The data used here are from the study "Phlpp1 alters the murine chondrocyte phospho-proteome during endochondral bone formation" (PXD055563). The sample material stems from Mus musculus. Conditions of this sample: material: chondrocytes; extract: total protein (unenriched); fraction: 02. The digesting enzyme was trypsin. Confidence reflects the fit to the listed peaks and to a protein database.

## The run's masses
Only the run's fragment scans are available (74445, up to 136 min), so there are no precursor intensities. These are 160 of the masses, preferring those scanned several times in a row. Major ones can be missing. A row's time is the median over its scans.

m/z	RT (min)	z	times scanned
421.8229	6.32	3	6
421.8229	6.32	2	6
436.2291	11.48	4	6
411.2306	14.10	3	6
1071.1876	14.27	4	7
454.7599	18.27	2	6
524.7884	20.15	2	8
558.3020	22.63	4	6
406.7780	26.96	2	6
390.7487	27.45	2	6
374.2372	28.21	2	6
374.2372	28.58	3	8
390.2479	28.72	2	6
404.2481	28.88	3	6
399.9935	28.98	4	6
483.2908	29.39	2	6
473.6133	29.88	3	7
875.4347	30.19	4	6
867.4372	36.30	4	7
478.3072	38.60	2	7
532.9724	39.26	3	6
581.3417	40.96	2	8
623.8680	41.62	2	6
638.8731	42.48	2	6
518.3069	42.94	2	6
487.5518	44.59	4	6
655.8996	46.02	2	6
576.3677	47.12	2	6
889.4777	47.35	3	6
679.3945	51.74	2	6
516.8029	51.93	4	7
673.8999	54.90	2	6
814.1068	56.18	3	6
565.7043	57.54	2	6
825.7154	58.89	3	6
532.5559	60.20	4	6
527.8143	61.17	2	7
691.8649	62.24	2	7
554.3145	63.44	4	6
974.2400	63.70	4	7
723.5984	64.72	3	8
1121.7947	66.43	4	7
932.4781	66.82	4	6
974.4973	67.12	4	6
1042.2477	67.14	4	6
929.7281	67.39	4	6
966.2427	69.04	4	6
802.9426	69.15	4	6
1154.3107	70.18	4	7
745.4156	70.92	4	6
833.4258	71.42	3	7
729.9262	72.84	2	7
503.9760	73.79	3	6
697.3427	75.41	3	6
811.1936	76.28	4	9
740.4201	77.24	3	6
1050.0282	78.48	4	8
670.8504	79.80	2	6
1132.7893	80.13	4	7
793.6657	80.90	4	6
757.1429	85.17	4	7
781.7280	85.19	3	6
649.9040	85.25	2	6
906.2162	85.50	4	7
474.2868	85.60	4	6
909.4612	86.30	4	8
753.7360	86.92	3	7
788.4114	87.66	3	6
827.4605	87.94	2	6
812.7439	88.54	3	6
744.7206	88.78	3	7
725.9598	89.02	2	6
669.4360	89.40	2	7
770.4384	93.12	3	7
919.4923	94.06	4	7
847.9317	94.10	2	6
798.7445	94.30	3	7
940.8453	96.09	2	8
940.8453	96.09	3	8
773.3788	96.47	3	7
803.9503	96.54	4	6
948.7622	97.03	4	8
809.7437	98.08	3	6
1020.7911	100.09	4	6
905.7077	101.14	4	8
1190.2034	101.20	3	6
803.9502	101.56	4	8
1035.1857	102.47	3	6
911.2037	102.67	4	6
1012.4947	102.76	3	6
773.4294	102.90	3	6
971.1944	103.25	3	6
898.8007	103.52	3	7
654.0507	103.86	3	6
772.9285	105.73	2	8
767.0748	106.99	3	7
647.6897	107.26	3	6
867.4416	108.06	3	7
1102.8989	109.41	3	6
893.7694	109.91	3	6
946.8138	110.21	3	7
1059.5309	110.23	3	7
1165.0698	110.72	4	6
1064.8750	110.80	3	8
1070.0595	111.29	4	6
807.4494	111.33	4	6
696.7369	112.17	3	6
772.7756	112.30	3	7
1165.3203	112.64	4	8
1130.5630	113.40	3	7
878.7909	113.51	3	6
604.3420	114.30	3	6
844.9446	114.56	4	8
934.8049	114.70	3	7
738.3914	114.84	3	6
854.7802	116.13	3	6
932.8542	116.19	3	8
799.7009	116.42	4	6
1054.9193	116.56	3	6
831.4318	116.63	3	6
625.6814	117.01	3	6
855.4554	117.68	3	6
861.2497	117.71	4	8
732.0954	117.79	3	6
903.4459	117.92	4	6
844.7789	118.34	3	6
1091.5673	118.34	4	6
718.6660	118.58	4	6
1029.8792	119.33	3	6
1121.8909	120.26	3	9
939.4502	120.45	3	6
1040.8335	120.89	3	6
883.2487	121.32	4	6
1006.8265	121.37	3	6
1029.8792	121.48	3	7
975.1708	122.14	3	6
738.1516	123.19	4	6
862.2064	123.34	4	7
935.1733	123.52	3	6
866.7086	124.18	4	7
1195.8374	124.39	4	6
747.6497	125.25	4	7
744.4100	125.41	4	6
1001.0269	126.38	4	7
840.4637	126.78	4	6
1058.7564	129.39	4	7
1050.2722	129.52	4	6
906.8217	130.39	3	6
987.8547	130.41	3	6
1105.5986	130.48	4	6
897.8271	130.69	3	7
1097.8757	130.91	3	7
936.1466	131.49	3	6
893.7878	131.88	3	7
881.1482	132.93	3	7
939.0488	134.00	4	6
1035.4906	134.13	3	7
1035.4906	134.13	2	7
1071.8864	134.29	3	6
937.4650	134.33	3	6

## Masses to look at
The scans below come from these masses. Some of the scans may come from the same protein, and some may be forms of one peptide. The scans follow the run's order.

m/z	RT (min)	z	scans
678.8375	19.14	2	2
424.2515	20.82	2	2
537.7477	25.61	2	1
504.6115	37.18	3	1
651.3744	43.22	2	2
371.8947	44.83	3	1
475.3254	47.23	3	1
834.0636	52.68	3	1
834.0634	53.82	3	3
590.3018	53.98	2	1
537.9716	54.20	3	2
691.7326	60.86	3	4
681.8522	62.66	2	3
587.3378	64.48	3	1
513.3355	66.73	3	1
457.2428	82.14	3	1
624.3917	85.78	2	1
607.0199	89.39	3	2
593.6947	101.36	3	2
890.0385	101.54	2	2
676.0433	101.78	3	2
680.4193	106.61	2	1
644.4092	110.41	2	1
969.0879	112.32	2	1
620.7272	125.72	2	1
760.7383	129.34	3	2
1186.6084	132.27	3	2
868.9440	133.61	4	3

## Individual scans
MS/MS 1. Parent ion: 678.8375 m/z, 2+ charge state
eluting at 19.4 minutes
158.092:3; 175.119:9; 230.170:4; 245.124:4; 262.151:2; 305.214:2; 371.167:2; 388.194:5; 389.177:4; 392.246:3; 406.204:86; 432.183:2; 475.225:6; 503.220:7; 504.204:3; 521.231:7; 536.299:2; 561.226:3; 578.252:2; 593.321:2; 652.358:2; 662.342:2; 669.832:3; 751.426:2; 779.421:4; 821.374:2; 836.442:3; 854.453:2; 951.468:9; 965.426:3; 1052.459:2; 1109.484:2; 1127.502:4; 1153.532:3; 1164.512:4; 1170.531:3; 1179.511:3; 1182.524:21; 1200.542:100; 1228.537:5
Suggested sequence: (+304.21)-SGSGSVGN(+0.98)GSSR [99%]
Annotated peaks:
ion	m/z
y1-NH3	158.092
y1	175.119
y2-NH3	245.124
y2	262.151
whole tag	305.214
y4-H2O	388.194
y4-NH3	389.177
b1	392.246
y4	406.204
y5-H2O	503.220
y5-NH3	504.204
y5	521.231
b3	536.299
y6-NH3	561.226
y6	578.252
b4	593.321
b5-H2O	662.342
parent-H2O 2+	669.832
a6	751.426
b6	779.421
y9	821.374
b7	836.442
b8	951.468
y11	965.426

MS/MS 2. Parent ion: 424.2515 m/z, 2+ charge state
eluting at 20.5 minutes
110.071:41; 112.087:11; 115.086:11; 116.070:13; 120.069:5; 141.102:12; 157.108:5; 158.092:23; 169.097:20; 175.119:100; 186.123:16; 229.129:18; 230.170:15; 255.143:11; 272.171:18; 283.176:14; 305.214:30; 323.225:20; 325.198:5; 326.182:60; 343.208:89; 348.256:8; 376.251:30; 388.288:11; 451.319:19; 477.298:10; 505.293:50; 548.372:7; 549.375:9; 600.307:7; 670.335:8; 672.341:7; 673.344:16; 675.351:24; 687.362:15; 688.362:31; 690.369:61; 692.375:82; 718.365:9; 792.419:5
Suggested sequence: not identified

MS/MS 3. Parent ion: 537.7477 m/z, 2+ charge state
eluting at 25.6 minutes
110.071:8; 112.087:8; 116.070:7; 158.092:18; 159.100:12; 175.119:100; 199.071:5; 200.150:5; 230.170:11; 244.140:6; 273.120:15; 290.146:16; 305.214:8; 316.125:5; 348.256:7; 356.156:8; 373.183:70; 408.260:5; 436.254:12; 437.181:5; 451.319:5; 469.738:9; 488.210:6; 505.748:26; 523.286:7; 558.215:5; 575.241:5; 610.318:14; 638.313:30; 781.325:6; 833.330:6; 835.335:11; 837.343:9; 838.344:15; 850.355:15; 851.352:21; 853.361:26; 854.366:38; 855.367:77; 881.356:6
Suggested sequence: (+304.21)-MSDGC(+57.02)SL selected as M+1 [85%]
Annotated peaks:
ion	m/z
whole tag	305.214
a1	408.260
b1	436.254
b2	523.286
a3	610.318
b3	638.313
b5-H2O	837.343
b5-H2O M+1	838.344
b5	855.367

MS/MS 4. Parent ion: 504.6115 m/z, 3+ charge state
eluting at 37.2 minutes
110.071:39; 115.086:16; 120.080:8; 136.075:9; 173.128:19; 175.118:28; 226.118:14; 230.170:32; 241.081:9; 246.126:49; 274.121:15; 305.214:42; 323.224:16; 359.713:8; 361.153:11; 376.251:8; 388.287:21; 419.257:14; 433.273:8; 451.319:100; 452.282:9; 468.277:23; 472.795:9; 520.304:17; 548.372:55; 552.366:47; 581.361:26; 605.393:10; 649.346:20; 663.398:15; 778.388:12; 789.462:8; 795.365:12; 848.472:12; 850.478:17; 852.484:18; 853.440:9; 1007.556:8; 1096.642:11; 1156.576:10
Suggested sequence: (+304.21)-NTEEEGPK(+304.21) [99%]
Annotated peaks:
ion	m/z
whole tag	305.214
b1	419.257
y1	451.319
b2	520.304
y2	548.372
y3	605.393
b3	649.346
b4	778.388

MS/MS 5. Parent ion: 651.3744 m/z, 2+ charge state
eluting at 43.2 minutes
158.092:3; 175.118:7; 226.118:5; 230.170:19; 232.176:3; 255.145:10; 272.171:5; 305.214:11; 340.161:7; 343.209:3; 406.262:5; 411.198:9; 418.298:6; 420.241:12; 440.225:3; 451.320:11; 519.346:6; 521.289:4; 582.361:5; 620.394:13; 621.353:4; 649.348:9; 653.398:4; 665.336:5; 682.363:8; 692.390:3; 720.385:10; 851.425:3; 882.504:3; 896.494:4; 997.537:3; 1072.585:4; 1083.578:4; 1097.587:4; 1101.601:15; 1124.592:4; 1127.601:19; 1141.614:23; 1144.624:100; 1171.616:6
Suggested sequence: (+304.21)-TITPQNAPR [90%]
Annotated peaks:
ion	m/z
y1-NH3	158.092
y1	175.118
y2-NH3	255.145
y2	272.171
whole tag	305.214
y3	343.209
b1	406.262
y4-NH3	440.225
b2	519.346
b3	620.394
y6-NH3	665.336
y6	682.363
y8	896.494

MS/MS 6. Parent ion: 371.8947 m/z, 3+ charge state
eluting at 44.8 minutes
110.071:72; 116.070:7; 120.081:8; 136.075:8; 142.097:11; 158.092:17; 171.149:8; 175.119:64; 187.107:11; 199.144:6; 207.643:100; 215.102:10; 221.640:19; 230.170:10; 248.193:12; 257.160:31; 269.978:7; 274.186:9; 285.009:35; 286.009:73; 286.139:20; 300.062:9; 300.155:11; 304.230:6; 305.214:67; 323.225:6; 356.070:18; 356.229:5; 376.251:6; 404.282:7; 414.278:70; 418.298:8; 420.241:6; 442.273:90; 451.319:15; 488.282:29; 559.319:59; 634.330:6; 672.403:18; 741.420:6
Suggested sequence: (+304.21)-HIADVVR [99%]
Annotated peaks:
ion	m/z
Imm-H	110.071
y1-NH3	158.092
int(VV-CO)	171.149
y1	175.119
int(DV-CO)	187.107
int(VV)	199.144
int(DV)	215.102
b1 2+	221.640
y2-NH3	257.160
y2	274.186
int(ADV)	286.139
int(IAD)	300.155
whole tag	305.214
y3-NH3	356.229
a1	414.278
b1	442.273
y4	488.282
y5	559.319
y6	672.403
b4	741.420

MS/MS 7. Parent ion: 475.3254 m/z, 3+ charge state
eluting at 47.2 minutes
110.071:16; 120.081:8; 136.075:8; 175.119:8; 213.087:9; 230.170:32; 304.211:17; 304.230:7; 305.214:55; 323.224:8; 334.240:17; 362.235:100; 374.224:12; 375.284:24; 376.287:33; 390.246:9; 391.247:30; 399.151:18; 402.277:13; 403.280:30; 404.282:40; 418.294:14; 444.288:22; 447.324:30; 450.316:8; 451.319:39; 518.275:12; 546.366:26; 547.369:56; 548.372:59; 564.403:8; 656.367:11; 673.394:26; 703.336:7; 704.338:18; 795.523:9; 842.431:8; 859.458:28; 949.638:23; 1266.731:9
Suggested sequence: no confident match

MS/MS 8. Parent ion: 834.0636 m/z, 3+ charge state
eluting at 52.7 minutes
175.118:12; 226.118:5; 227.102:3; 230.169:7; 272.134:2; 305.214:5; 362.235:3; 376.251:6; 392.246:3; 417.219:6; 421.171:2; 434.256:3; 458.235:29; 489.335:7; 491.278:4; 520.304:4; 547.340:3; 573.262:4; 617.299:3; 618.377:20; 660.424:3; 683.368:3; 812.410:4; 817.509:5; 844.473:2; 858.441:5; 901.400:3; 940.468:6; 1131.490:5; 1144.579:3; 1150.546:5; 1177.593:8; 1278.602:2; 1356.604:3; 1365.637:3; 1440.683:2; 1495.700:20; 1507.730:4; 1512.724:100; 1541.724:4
Suggested sequence: (+304.21)-ALEPEEGNPQTEAQEN(+0.98)GPER [99%]
Annotated peaks:
ion	m/z
y1	175.118
whole tag	305.214
b1	376.251
y4	458.235
b2	489.335
y5	573.262
b3	618.377
b5	844.473
y8	901.400
y10	1131.490
b8	1144.579
y12	1356.604

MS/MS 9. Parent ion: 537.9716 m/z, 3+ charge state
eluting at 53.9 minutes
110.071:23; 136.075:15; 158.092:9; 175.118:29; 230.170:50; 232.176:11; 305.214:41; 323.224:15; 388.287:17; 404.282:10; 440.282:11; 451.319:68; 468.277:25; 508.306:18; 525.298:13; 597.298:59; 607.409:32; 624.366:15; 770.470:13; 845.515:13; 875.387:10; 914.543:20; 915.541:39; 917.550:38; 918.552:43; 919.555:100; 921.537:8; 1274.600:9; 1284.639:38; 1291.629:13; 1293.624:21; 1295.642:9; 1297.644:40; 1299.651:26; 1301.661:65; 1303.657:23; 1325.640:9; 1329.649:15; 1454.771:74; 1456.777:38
Suggested sequence: (+304.21)-K(+304.21)YDFTSSR [90%]
Annotated peaks:
ion	m/z
Imm-Y	136.075
y1-NH3	158.092
y1	175.118
whole tag	305.214
b3 2+	508.306
y5	597.298
y7	875.387

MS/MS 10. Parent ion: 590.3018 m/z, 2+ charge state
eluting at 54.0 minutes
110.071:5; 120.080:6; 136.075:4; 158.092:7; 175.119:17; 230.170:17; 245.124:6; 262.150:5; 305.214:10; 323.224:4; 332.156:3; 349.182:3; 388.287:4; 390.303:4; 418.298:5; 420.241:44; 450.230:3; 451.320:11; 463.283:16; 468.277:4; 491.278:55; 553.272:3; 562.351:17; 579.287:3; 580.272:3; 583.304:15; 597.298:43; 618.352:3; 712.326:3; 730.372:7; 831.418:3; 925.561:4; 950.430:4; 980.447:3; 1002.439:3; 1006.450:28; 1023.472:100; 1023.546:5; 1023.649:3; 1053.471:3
Suggested sequence: (+304.21)-YDFTSSR [99%]
Annotated peaks:
ion	m/z
Imm-F	120.080
Imm-Y	136.075
y1-NH3	158.092
y1	175.119
y2-NH3	245.124
y2	262.150
whole tag	305.214
y3-NH3	332.156
y3	349.182
y4	450.230
b1	468.277
y5-H2O	579.287
y5-NH3	580.272
b2	583.304
y5	597.298
y6	712.326
b3	730.372
b4	831.418

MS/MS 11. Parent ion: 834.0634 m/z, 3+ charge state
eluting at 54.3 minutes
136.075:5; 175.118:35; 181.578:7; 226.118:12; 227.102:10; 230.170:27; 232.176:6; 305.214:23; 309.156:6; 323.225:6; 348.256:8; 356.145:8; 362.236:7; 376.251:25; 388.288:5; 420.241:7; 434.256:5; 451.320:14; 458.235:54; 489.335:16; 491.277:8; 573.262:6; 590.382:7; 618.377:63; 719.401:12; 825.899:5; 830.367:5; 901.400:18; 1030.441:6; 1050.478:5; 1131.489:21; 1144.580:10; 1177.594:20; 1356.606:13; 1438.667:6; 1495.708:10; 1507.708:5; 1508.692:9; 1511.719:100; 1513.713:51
The same precursor as scan 8, but 2 min later. The peaks in common include scan 8's b3, b8, y1, y4, y5, y8, y10 and y12.
Suggested sequence: (+304.21)-ALEPEEGNPQTEAQEN(+0.98)GPER [99%]
Annotated peaks:
ion	m/z
y1	175.118
int(PQ)	226.118
int(EP)	227.102
whole tag	305.214
a1	348.256
int(EPE)	356.145
b1	376.251
y4	458.235
b2	489.335
y5	573.262
a3	590.382
b3	618.377
y7	830.367
y8	901.400
y9	1030.441
y10	1131.489
b8	1144.580
y12	1356.606

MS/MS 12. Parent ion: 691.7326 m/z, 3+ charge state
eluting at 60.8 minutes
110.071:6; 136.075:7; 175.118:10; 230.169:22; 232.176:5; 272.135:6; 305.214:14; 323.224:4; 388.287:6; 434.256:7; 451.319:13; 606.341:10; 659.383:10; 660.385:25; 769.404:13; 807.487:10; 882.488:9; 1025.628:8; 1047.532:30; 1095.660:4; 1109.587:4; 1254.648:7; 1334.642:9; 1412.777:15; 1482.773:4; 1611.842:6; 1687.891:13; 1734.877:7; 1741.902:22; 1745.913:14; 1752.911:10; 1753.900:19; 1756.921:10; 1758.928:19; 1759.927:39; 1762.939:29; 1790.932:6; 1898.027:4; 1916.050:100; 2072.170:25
Suggested sequence: (+304.21)-ETAYIVERPSTAK(+304.21) [90%]
Annotated peaks:
ion	m/z
Imm-Y	136.075
whole tag	305.214
b1	434.256
y1	451.319
b3	606.341
b4	769.404
y5	807.487
b5	882.488

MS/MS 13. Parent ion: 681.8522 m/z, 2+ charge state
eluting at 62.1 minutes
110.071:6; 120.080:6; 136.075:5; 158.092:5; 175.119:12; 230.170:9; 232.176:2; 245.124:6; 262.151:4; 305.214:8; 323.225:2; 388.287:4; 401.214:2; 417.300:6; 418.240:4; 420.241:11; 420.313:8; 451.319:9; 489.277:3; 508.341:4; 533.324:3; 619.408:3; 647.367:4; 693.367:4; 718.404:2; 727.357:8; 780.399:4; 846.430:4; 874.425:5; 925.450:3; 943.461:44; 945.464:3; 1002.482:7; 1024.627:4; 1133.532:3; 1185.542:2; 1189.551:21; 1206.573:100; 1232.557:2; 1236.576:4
Suggested sequence: (+304.21)-DYSGFAGVSR [99%]
Annotated peaks:
ion	m/z
Imm-F	120.080
Imm-Y	136.075
y1-NH3	158.092
y1	175.119
y2-NH3	245.124
y2	262.151
whole tag	305.214
y4-NH3	401.214
y4	418.240
b1	420.241
y5	489.277
y7	693.367
b4	727.357
y8	780.399
a5	846.430
b5	874.425
y9-H2O	925.450
y9	943.461
b6	945.464
b7	1002.482

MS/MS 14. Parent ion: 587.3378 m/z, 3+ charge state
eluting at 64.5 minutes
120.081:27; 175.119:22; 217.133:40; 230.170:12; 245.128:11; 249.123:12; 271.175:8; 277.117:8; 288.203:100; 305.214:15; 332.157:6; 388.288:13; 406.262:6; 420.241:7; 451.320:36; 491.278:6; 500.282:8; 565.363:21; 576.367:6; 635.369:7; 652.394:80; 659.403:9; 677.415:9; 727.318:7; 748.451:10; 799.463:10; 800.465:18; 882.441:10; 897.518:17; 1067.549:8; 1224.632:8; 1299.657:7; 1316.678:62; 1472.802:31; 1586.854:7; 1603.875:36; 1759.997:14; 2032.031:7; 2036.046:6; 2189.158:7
Suggested sequence: (+304.21)-TLGTAINERPDLR [99%]
Annotated peaks:
ion	m/z
y1	175.119
y2-NH3	271.175
y2	288.203
whole tag	305.214
b1	406.262
y4	500.282
b3	576.367
b4-H2O	659.403
b4	677.415
b5	748.451
y7-NH3	882.441
y11-NH3	1224.632
b11	1472.802
parent	1759.997

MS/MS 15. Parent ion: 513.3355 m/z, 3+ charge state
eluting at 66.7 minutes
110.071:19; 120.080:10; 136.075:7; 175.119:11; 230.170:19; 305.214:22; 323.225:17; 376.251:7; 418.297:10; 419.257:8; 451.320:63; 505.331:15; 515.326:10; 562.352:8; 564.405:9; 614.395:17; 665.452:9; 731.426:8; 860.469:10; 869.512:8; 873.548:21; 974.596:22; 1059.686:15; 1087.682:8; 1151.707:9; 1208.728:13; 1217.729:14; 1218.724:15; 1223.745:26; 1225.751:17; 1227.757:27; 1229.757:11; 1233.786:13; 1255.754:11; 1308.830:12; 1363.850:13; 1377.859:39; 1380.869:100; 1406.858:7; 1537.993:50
Suggested sequence: (+304.21)-RAVLETIK(+304.21) [90%]
Annotated peaks:
ion	m/z
whole tag	305.214
y1	451.320
b2-NH3	515.326
y2	564.405
b3-NH3	614.395
y3	665.452
b5	873.548
b6	974.596
a7	1059.686
b7	1087.682
parent	1537.993

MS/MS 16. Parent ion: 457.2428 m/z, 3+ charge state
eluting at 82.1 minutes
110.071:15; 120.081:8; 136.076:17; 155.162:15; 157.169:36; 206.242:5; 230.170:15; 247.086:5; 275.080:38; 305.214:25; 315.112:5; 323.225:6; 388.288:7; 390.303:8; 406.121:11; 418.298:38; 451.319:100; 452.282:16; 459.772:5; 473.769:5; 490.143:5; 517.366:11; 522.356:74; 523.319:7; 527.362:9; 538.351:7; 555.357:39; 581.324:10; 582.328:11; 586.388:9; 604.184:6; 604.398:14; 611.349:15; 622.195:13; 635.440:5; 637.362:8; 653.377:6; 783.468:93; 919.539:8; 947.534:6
Suggested sequence: NC(+57.02)MTDLLAK(+304.21) [99%]
Annotated peaks:
ion	m/z
a2	247.086
b2	275.080
whole tag	305.214
b3	406.121
y1	451.319
b4-NH3	490.143
y2	522.356
b5-H2O	604.184
b5	622.195
y3	635.440

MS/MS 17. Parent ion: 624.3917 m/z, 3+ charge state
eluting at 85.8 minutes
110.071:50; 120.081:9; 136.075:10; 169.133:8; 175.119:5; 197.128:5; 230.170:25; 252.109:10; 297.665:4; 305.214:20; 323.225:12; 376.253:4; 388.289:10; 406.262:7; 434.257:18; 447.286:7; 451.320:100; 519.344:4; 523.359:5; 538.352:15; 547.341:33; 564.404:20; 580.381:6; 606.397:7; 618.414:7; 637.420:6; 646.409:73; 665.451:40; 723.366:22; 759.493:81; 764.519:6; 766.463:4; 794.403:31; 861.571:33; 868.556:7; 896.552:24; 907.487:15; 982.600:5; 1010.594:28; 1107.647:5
Suggested sequence: (+304.21)-ELVLHNPVTLK(+304.21) [99%]
Annotated peaks:
ion	m/z
Imm-H	110.071
int(PV-CO)	169.133
int(PV)	197.128
int(HN)	252.109
whole tag	305.214
a1	406.262
b1	434.257
y1	451.320
a2	519.344
b2	547.341
y2	564.404
a3	618.414
b3	646.409
y3	665.451
b4	759.493
y4	764.519
y5	861.571
a5	868.556
b5	896.552
a6	982.600
b6	1010.594
b7	1107.647

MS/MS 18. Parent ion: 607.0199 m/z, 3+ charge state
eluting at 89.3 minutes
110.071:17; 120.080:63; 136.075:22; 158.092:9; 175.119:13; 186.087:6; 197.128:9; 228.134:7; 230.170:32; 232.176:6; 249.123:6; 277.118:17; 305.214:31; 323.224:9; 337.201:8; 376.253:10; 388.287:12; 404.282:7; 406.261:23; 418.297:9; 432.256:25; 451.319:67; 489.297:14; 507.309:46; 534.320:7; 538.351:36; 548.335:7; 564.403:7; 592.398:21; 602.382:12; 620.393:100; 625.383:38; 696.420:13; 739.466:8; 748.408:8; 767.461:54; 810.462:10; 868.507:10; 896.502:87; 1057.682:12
Suggested sequence: (+304.21)-TTIFEINASSK(+304.21) [99%]
Annotated peaks:
ion	m/z
Imm-F	120.080
int(NA-CO)	158.092
int(NA)	186.087
int(IN)	228.134
int(FE-CO)	249.123
int(FE)	277.118
whole tag	305.214
b1	406.261
y1	451.319
b2-H2O	489.297
b2	507.309
y2	538.351
a3	592.398
b3-H2O	602.382
b3	620.393
y3	625.383
y4	696.420
a4	739.466
b4	767.461
y5	810.462
a5	868.507
b5	896.502

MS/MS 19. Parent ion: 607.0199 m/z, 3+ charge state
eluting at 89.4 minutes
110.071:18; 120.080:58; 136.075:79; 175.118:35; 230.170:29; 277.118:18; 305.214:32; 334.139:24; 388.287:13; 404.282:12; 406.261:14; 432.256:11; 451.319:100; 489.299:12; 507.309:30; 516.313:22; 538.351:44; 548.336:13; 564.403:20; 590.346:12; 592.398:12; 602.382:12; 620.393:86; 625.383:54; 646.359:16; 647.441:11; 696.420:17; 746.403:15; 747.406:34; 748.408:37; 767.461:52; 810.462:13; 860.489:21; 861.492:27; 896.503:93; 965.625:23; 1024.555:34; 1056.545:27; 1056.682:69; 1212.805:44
Same precursor as scan 18 and at about the same time. Shared peaks include scan 18's b3, b4, b5, y1, y2, y3, y4 and y5.
Suggested sequence: (+304.21)-TTIFEINASSK(+304.21) [99%]
Annotated peaks:
ion	m/z
Imm-F	120.080
int(FE)	277.118
whole tag	305.214
b1	406.261
y1	451.319
b2-H2O	489.299
b2	507.309
y2	538.351
a3	592.398
b3-H2O	602.382
b3	620.393
y3	625.383
y4	696.420
b4	767.461
y5	810.462
b5	896.503

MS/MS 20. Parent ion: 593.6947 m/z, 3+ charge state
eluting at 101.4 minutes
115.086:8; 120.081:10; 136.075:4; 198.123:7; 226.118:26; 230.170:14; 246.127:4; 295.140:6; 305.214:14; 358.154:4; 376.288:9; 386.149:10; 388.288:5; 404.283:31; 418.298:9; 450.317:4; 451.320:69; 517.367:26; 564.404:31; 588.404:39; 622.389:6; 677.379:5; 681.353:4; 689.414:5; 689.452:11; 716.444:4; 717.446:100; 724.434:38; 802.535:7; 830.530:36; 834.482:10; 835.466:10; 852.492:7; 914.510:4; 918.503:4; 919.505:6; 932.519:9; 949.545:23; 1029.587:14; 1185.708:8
Suggested sequence: (+304.21)-VLAELPQC(+57.02)LK(+304.21) [99%]
Annotated peaks:
ion	m/z
int(PQ-CO)	198.123
int(PQ)	226.118
whole tag	305.214
a1	376.288
int(PQC(+57.02))	386.149
b1	404.283
y1	451.320
b2	517.367
y2	564.404
b3	588.404
a4	689.452
b4	717.446
y3	724.434
a5	802.535
b5	830.530
y4-H2O	834.482
y4-NH3	835.466
y4	852.492
y5-NH3	932.519
y5	949.545

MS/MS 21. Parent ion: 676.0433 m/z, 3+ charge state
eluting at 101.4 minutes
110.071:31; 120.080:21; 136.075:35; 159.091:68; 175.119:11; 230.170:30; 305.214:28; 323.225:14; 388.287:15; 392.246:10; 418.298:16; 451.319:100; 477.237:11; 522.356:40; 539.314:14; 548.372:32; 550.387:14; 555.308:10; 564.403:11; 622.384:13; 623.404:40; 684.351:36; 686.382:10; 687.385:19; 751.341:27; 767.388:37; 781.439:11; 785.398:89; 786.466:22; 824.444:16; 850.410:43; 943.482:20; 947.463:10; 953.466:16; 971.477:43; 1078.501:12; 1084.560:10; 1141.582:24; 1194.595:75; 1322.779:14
Suggested sequence: (+304.21)-SYETWIGVYTAK(+304.21) [99%]
Annotated peaks:
ion	m/z
Imm-Y	136.075
Imm-W	159.091
whole tag	305.214
b1	392.246
y1	451.319
y2	522.356
b2	555.308
y3	623.404
b3	684.351
b4-H2O	767.388
b4	785.398
y4	786.466
a5	943.482
b5-H2O	953.466
b5	971.477
b6	1084.560
b7	1141.582

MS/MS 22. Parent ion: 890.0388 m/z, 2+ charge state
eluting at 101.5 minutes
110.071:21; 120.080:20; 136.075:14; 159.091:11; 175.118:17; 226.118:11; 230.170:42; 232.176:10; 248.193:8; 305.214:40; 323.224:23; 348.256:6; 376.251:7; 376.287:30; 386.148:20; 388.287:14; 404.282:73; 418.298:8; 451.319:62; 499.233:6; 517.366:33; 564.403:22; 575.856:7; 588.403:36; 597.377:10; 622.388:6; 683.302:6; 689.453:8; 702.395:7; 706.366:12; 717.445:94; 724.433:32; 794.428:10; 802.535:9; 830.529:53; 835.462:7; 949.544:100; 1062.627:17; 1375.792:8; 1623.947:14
The same neutral mass as scan 20, at another charge and at about the same time. Recurring here: that scan's b2, b3, b4, b5, y1, y2, y3 and y5.
Suggested sequence: (+304.21)-VLAELPQC(+57.02)LK(+304.21) [99%]
Annotated peaks:
ion	m/z
int(PQ)	226.118
whole tag	305.214
a1	376.287
int(PQC(+57.02))	386.148
b1	404.282
y1	451.319
int(LPQC(+57.02))	499.233
b2	517.366
y2	564.403
b3	588.403
a4	689.453
b4	717.445
y3	724.433
a5	802.535
b5	830.529
y4-NH3	835.462
y5	949.544
y6	1062.627
y9	1375.792

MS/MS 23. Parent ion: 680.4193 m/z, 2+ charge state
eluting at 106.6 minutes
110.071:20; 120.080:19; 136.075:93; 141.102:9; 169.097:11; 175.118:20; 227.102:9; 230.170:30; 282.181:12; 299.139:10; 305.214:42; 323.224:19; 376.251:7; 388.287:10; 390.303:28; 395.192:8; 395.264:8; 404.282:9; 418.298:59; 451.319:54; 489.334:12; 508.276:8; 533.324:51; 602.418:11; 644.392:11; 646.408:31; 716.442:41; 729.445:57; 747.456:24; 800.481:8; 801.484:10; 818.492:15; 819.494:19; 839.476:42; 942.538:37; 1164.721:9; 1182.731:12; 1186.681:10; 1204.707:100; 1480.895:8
Suggested sequence: (+304.21)-IPEPALIFR [90%]
Annotated peaks:
ion	m/z
Imm-F	120.080
y1	175.118
int(PAL)	282.181
whole tag	305.214
a1	390.303
int(PEPA)	395.192
int(PALI)	395.264
b1	418.298
int(PEPAL)	508.276
b3	644.392
y6	716.442
y8	942.538

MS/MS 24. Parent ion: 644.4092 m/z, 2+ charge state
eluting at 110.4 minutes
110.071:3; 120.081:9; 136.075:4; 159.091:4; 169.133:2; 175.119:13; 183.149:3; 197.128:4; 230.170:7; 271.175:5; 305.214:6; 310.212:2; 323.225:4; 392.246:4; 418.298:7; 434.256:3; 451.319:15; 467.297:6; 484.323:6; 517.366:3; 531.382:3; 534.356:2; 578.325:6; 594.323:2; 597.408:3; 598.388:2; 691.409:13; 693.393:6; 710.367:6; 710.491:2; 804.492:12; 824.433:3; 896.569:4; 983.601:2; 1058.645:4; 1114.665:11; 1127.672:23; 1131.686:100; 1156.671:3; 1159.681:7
Suggested sequence: (+304.21)-SWLLPVIR [99%]
Annotated peaks:
ion	m/z
Imm-W	159.091
y1	175.119
y2-NH3	271.175
whole tag	305.214
int(LPV)	310.212
b1	392.246
y4-NH3	467.297
y4	484.323
b2	578.325
y5	597.408
b3	691.409
y6	710.491
b4	804.492
y7	896.569

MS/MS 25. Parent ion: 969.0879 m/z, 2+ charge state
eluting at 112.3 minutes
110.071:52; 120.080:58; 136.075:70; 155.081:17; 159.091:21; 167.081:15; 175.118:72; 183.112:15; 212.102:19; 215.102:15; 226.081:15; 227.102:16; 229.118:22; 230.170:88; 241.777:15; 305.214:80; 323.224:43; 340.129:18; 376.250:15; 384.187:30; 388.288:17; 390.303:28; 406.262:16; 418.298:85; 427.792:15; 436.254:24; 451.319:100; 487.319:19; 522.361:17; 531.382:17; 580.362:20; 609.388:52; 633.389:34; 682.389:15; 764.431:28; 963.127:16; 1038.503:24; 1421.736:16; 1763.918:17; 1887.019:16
Suggested sequence: unassigned

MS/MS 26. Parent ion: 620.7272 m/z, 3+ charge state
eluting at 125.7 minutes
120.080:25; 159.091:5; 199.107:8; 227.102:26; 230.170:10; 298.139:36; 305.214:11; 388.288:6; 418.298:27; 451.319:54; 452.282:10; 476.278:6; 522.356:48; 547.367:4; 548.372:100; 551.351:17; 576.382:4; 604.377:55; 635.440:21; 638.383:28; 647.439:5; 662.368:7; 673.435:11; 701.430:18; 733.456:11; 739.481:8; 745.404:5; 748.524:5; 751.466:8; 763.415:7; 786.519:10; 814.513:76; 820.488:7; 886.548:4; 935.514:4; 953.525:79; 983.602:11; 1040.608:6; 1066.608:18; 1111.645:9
Suggested sequence: (+304.21)-LWPLPEALLAK(+304.21) selected as M+1 [99%]
Annotated peaks:
ion	m/z
Imm-W	159.091
int(PE-CO)	199.107
int(PE)	227.102
int(PEA)	298.139
whole tag	305.214
b1	418.298
y1	451.319
y2	522.356
a2	576.382
b2	604.377
y3	635.440
a3	673.435
b3	701.430
y4	748.524
a4	786.519
b4	814.513
b6	1040.608
b7	1111.645

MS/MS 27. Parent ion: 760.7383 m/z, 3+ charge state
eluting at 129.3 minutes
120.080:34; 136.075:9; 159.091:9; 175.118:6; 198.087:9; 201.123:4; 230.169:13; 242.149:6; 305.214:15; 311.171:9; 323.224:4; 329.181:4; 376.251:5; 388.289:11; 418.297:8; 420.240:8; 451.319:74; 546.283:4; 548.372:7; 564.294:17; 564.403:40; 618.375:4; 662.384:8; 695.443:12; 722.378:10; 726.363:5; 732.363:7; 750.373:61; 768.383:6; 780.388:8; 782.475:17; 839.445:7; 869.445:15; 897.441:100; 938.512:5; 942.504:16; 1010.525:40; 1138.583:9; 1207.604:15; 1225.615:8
Suggested sequence: (+304.21)-DGSWFIQSLC(+57.02)SMLK(+304.21) [99%]
Annotated peaks:
ion	m/z
Imm-F	120.080
Imm-W	159.091
int(SL)	201.123
int(IQ)	242.149
whole tag	305.214
int(IQS-H2O)	311.171
int(IQS)	329.181
b1	420.240
y1	451.319
b3-H2O	546.283
b3	564.294
y2	564.403
y3	695.443
a4	722.378
b4-H2O	732.363
b4	750.373
y4	782.475
a5	869.445
b5	897.441
y5	942.504
b6	1010.525
b7	1138.583
b8-H2O	1207.604
b8	1225.615

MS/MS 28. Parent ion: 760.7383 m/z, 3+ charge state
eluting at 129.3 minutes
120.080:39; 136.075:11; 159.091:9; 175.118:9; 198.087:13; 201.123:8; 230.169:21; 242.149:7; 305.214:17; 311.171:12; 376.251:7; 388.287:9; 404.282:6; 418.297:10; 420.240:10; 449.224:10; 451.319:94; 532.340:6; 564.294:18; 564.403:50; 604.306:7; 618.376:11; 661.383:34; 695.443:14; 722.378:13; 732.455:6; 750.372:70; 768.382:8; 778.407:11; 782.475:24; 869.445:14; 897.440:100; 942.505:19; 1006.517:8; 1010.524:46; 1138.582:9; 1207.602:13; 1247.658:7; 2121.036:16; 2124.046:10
Same precursor as scan 27 and at about the same time. The peaks in common include that scan's b5, b6, b7, y1, y2, y3, y4 and y5.
Suggested sequence: (+304.21)-DGSWFIQSLC(+57.02)SMLK(+304.21) [99%]
Annotated peaks:
ion	m/z
Imm-F	120.080
Imm-W	159.091
int(SL)	201.123
int(IQ)	242.149
whole tag	305.214
b1	420.240
y1	451.319
b3	564.294
y2	564.403
y3	695.443
a4	722.378
b4	750.372
y4	782.475
a5	869.445
b5	897.440
y5	942.505
b6	1010.524
b7	1138.582
b8-H2O	1207.602

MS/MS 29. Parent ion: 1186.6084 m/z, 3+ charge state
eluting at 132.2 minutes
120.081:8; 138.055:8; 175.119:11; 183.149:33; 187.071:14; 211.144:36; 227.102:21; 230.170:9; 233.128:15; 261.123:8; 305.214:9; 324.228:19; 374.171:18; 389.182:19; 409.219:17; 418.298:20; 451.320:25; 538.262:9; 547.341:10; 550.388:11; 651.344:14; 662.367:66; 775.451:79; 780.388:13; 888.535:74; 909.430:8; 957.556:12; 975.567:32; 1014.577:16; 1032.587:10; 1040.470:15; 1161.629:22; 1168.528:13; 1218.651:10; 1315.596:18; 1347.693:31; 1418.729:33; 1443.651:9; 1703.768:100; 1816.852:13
Suggested sequence: (+304.21)-IEDLLSGEGEAPILLPYQFQMEEIESFR [99%]
Annotated peaks:
ion	m/z
Imm-F	120.081
y1	175.119
int(PI-CO)	183.149
int(GE)	187.071
int(PI)	211.144
y4-NH3 2+	261.123
whole tag	305.214
int(PIL)	324.228
int(PYQ)	389.182
y3	409.219
b1	418.298
y4	538.262
b2	547.341
y5	651.344
b3	662.367
b4	775.451
y6	780.388
b5	888.535
y7	909.430
b6-H2O	957.556
b6	975.567
b7-H2O	1014.577
b7	1032.587
y8	1040.470
b8	1161.629
y9	1168.528
b9	1218.651
y10	1315.596
b10	1347.693
b11	1418.729
y11	1443.651
y13	1703.768
y14	1816.852

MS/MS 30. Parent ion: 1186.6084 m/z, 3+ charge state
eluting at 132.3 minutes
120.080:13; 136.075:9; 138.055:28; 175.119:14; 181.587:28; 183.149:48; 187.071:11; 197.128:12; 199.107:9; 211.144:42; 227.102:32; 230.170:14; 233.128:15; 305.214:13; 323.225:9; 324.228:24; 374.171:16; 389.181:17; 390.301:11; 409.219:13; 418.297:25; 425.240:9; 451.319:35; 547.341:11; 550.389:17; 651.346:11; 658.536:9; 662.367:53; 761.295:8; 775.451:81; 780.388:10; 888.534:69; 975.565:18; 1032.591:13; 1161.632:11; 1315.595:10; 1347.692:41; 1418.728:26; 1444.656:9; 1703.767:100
The same precursor as scan 29 and at about the same time. Shared peaks include scan 29's b10, b11, y1, y3, y5, y6, y10 and y13.
Suggested sequence: (+304.21)-IEDLLSGEGEAPILLPYQFQMEEIESFR [99%]
Annotated peaks:
ion	m/z
Imm-F	120.080
Imm-Y	136.075
y1	175.119
int(PI-CO)	183.149
int(GE)	187.071
int(PI)	211.144
whole tag	305.214
int(PIL)	324.228
int(PYQ)	389.181
a1	390.301
y3	409.219
b1	418.297
b2	547.341
y5	651.346
b3	662.367
b4	775.451
y6	780.388
b5	888.534
b6	975.565
b7	1032.591
b8	1161.632
y10	1315.595
b10	1347.692
b11	1418.728
y13	1703.767

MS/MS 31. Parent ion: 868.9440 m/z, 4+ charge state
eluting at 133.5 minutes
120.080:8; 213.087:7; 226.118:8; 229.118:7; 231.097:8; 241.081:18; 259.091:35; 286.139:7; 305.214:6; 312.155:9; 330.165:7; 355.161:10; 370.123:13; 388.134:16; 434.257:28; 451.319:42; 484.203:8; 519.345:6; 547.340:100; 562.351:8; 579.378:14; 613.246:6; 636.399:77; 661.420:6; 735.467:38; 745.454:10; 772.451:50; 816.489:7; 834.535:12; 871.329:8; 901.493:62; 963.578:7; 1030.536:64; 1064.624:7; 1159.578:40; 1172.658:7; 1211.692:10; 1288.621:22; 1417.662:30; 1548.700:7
Suggested sequence: (+304.21)-ELPQEEEEEMVETVEGVFTEVVGQK(+304.21) [99%]
Annotated peaks:
ion	m/z
Imm-F	120.080
int(ET-H2O)	213.087
int(PQ)	226.118
int(VE)	229.118
int(ET)	231.097
int(EE-H2O)	241.081
int(EE)	259.091
int(VEG)	286.139
whole tag	305.214
int(VET-H2O)	312.155
int(VET)	330.165
int(PQE)	355.161
int(EEE-H2O)	370.123
int(EEE)	388.134
b1	434.257
y1	451.319
int(PQEE)	484.203
a2	519.345
b2	547.340
y2-NH3	562.351
y2	579.378
int(PQEEE)	613.246
y3	636.399
y4	735.467
b4	772.451
y5	834.535
b5	901.493
y6	963.578
b6	1030.536
y7	1064.624
b7	1159.578
y8	1211.692
b8	1288.621
b9	1417.662
b10	1548.700

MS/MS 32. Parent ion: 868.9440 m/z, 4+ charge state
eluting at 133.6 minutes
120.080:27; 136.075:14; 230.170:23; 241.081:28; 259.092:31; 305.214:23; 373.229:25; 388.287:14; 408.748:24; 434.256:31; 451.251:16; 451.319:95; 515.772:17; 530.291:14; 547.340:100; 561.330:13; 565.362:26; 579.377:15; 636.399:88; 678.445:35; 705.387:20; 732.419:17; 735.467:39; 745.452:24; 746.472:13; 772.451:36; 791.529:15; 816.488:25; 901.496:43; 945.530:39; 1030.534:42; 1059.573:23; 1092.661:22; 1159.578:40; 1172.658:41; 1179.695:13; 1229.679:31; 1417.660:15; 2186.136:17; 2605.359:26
The same precursor as scan 31 and at about the same time. The peaks in common include scan 31's b5, b6, b7, b9, y1, y2, y3 and y4.
Suggested sequence: (+304.21)-ELPQEEEEEMVETVEGVFTEVVGQK(+304.21) [90%]
Annotated peaks:
ion	m/z
Imm-F	120.080
int(EE-H2O)	241.081
int(EE)	259.092
whole tag	305.214
b1	434.256
y1	451.319
b2	547.340
y2	579.377
y3	636.399
y4	735.467
b4	772.451
b5	901.496
b6	1030.534
b7	1159.578
b9	1417.660

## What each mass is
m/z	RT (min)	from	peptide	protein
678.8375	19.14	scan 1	(+304.21)-SGSGSVGN(+0.98)GSSR	Bclaf1
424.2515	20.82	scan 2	unknown	-
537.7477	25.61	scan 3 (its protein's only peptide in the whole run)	(+304.21)-MSDGC(+57.02)SL selected as M+1	Epdr1 (rests on one peptide)
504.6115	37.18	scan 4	(+304.21)-NTEEEGPK(+304.21)	Bclaf1
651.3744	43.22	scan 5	(+304.21)-TITPQNAPR	Bclaf1
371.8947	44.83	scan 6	(+304.21)-HIADVVR	Rab34
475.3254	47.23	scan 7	unknown	-
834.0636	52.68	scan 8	(+304.21)-ALEPEEGNPQTEAQEN(+0.98)GPER	Htatsf1
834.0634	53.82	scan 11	(+304.21)-ALEPEEGNPQTEAQEN(+0.98)GPER	Htatsf1
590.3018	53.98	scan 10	(+304.21)-YDFTSSR	Tecr
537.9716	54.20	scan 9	(+304.21)-K(+304.21)YDFTSSR	Tecr
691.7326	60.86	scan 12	(+304.21)-ETAYIVERPSTAK(+304.21)	Bclaf1
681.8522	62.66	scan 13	(+304.21)-DYSGFAGVSR	Bclaf1
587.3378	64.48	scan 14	(+304.21)-TLGTAINERPDLR	Rrp12
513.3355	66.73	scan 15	(+304.21)-RAVLETIK(+304.21)	Rrp12
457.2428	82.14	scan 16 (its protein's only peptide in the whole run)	NC(+57.02)MTDLLAK(+304.21)	Reep5 (rests on one peptide)
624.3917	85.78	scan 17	(+304.21)-ELVLHNPVTLK(+304.21)	Ddx56
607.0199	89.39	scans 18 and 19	(+304.21)-TTIFEINASSK(+304.21)	Ddx54
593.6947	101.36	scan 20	(+304.21)-VLAELPQC(+57.02)LK(+304.21)	Rab34
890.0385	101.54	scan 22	(+304.21)-VLAELPQC(+57.02)LK(+304.21)	Rab34
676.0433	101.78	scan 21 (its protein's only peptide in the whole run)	(+304.21)-SYETWIGVYTAK(+304.21)	Epdr1 (rests on one peptide)
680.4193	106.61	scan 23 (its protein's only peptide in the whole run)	(+304.21)-IPEPALIFR	Prune1 (rests on one peptide)
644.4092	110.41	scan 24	(+304.21)-SWLLPVIR	Rrp12
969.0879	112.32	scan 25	unknown	-
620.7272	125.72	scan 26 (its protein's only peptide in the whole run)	(+304.21)-LWPLPEALLAK(+304.21) selected as M+1	Tbl3 (rests on one peptide)
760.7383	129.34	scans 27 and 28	(+304.21)-DGSWFIQSLC(+57.02)SMLK(+304.21)	Casp3
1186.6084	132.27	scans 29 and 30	(+304.21)-IEDLLSGEGEAPILLPYQFQMEEIESFR	Ddx56
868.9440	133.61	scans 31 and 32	(+304.21)-ELPQEEEEEMVETVEGVFTEVVGQK(+304.21)	Ddx54

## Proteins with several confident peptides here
- Scans 1, 4, 5, 12 and 13: 5 peptides of Bcl-2-associated transcription factor 1 (Bclaf1, Q8K019). These scans cover residues 271-282, 303-311, 428-435, 461-473 and 784-793 of its 919 residues.
- Scans 3 and 21: 2 peptides of Mammalian ependymin-related protein 1 (Epdr1, Q99M71). These scans cover residues 159-170 and 218-224 of its 224 residues.
- Scans 6, 20 and 22: 2 peptides of Ras-related protein Rab-34 (Rab34, Q64008). These scans cover residues 12-21 and 232-238 of its 259 residues.
- Scans 9 and 10: 2 peptides of Very-long-chain enoyl-CoA reductase (Tecr, Q9CY27). These scans cover residues 116-123 of its 308 residues.
- Scans 14, 15 and 24: 3 peptides of RRP12-like protein (Rrp12, Q6P5B0). These scans cover residues 568-575, 647-659 and 712-719 of its 1295 residues.
- Scans 17, 29 and 30: 2 peptides of Probable ATP-dependent RNA helicase DDX56 (Ddx56, Q9D0R4). These scans cover residues 209-219 and 400-427 of its 546 residues.
- Scans 18, 19, 31 and 32: 2 peptides of ATP-dependent RNA helicase DDX54 (Ddx54, Q8K4L0). These scans cover residues 574-584 and 624-648 of its 874 residues.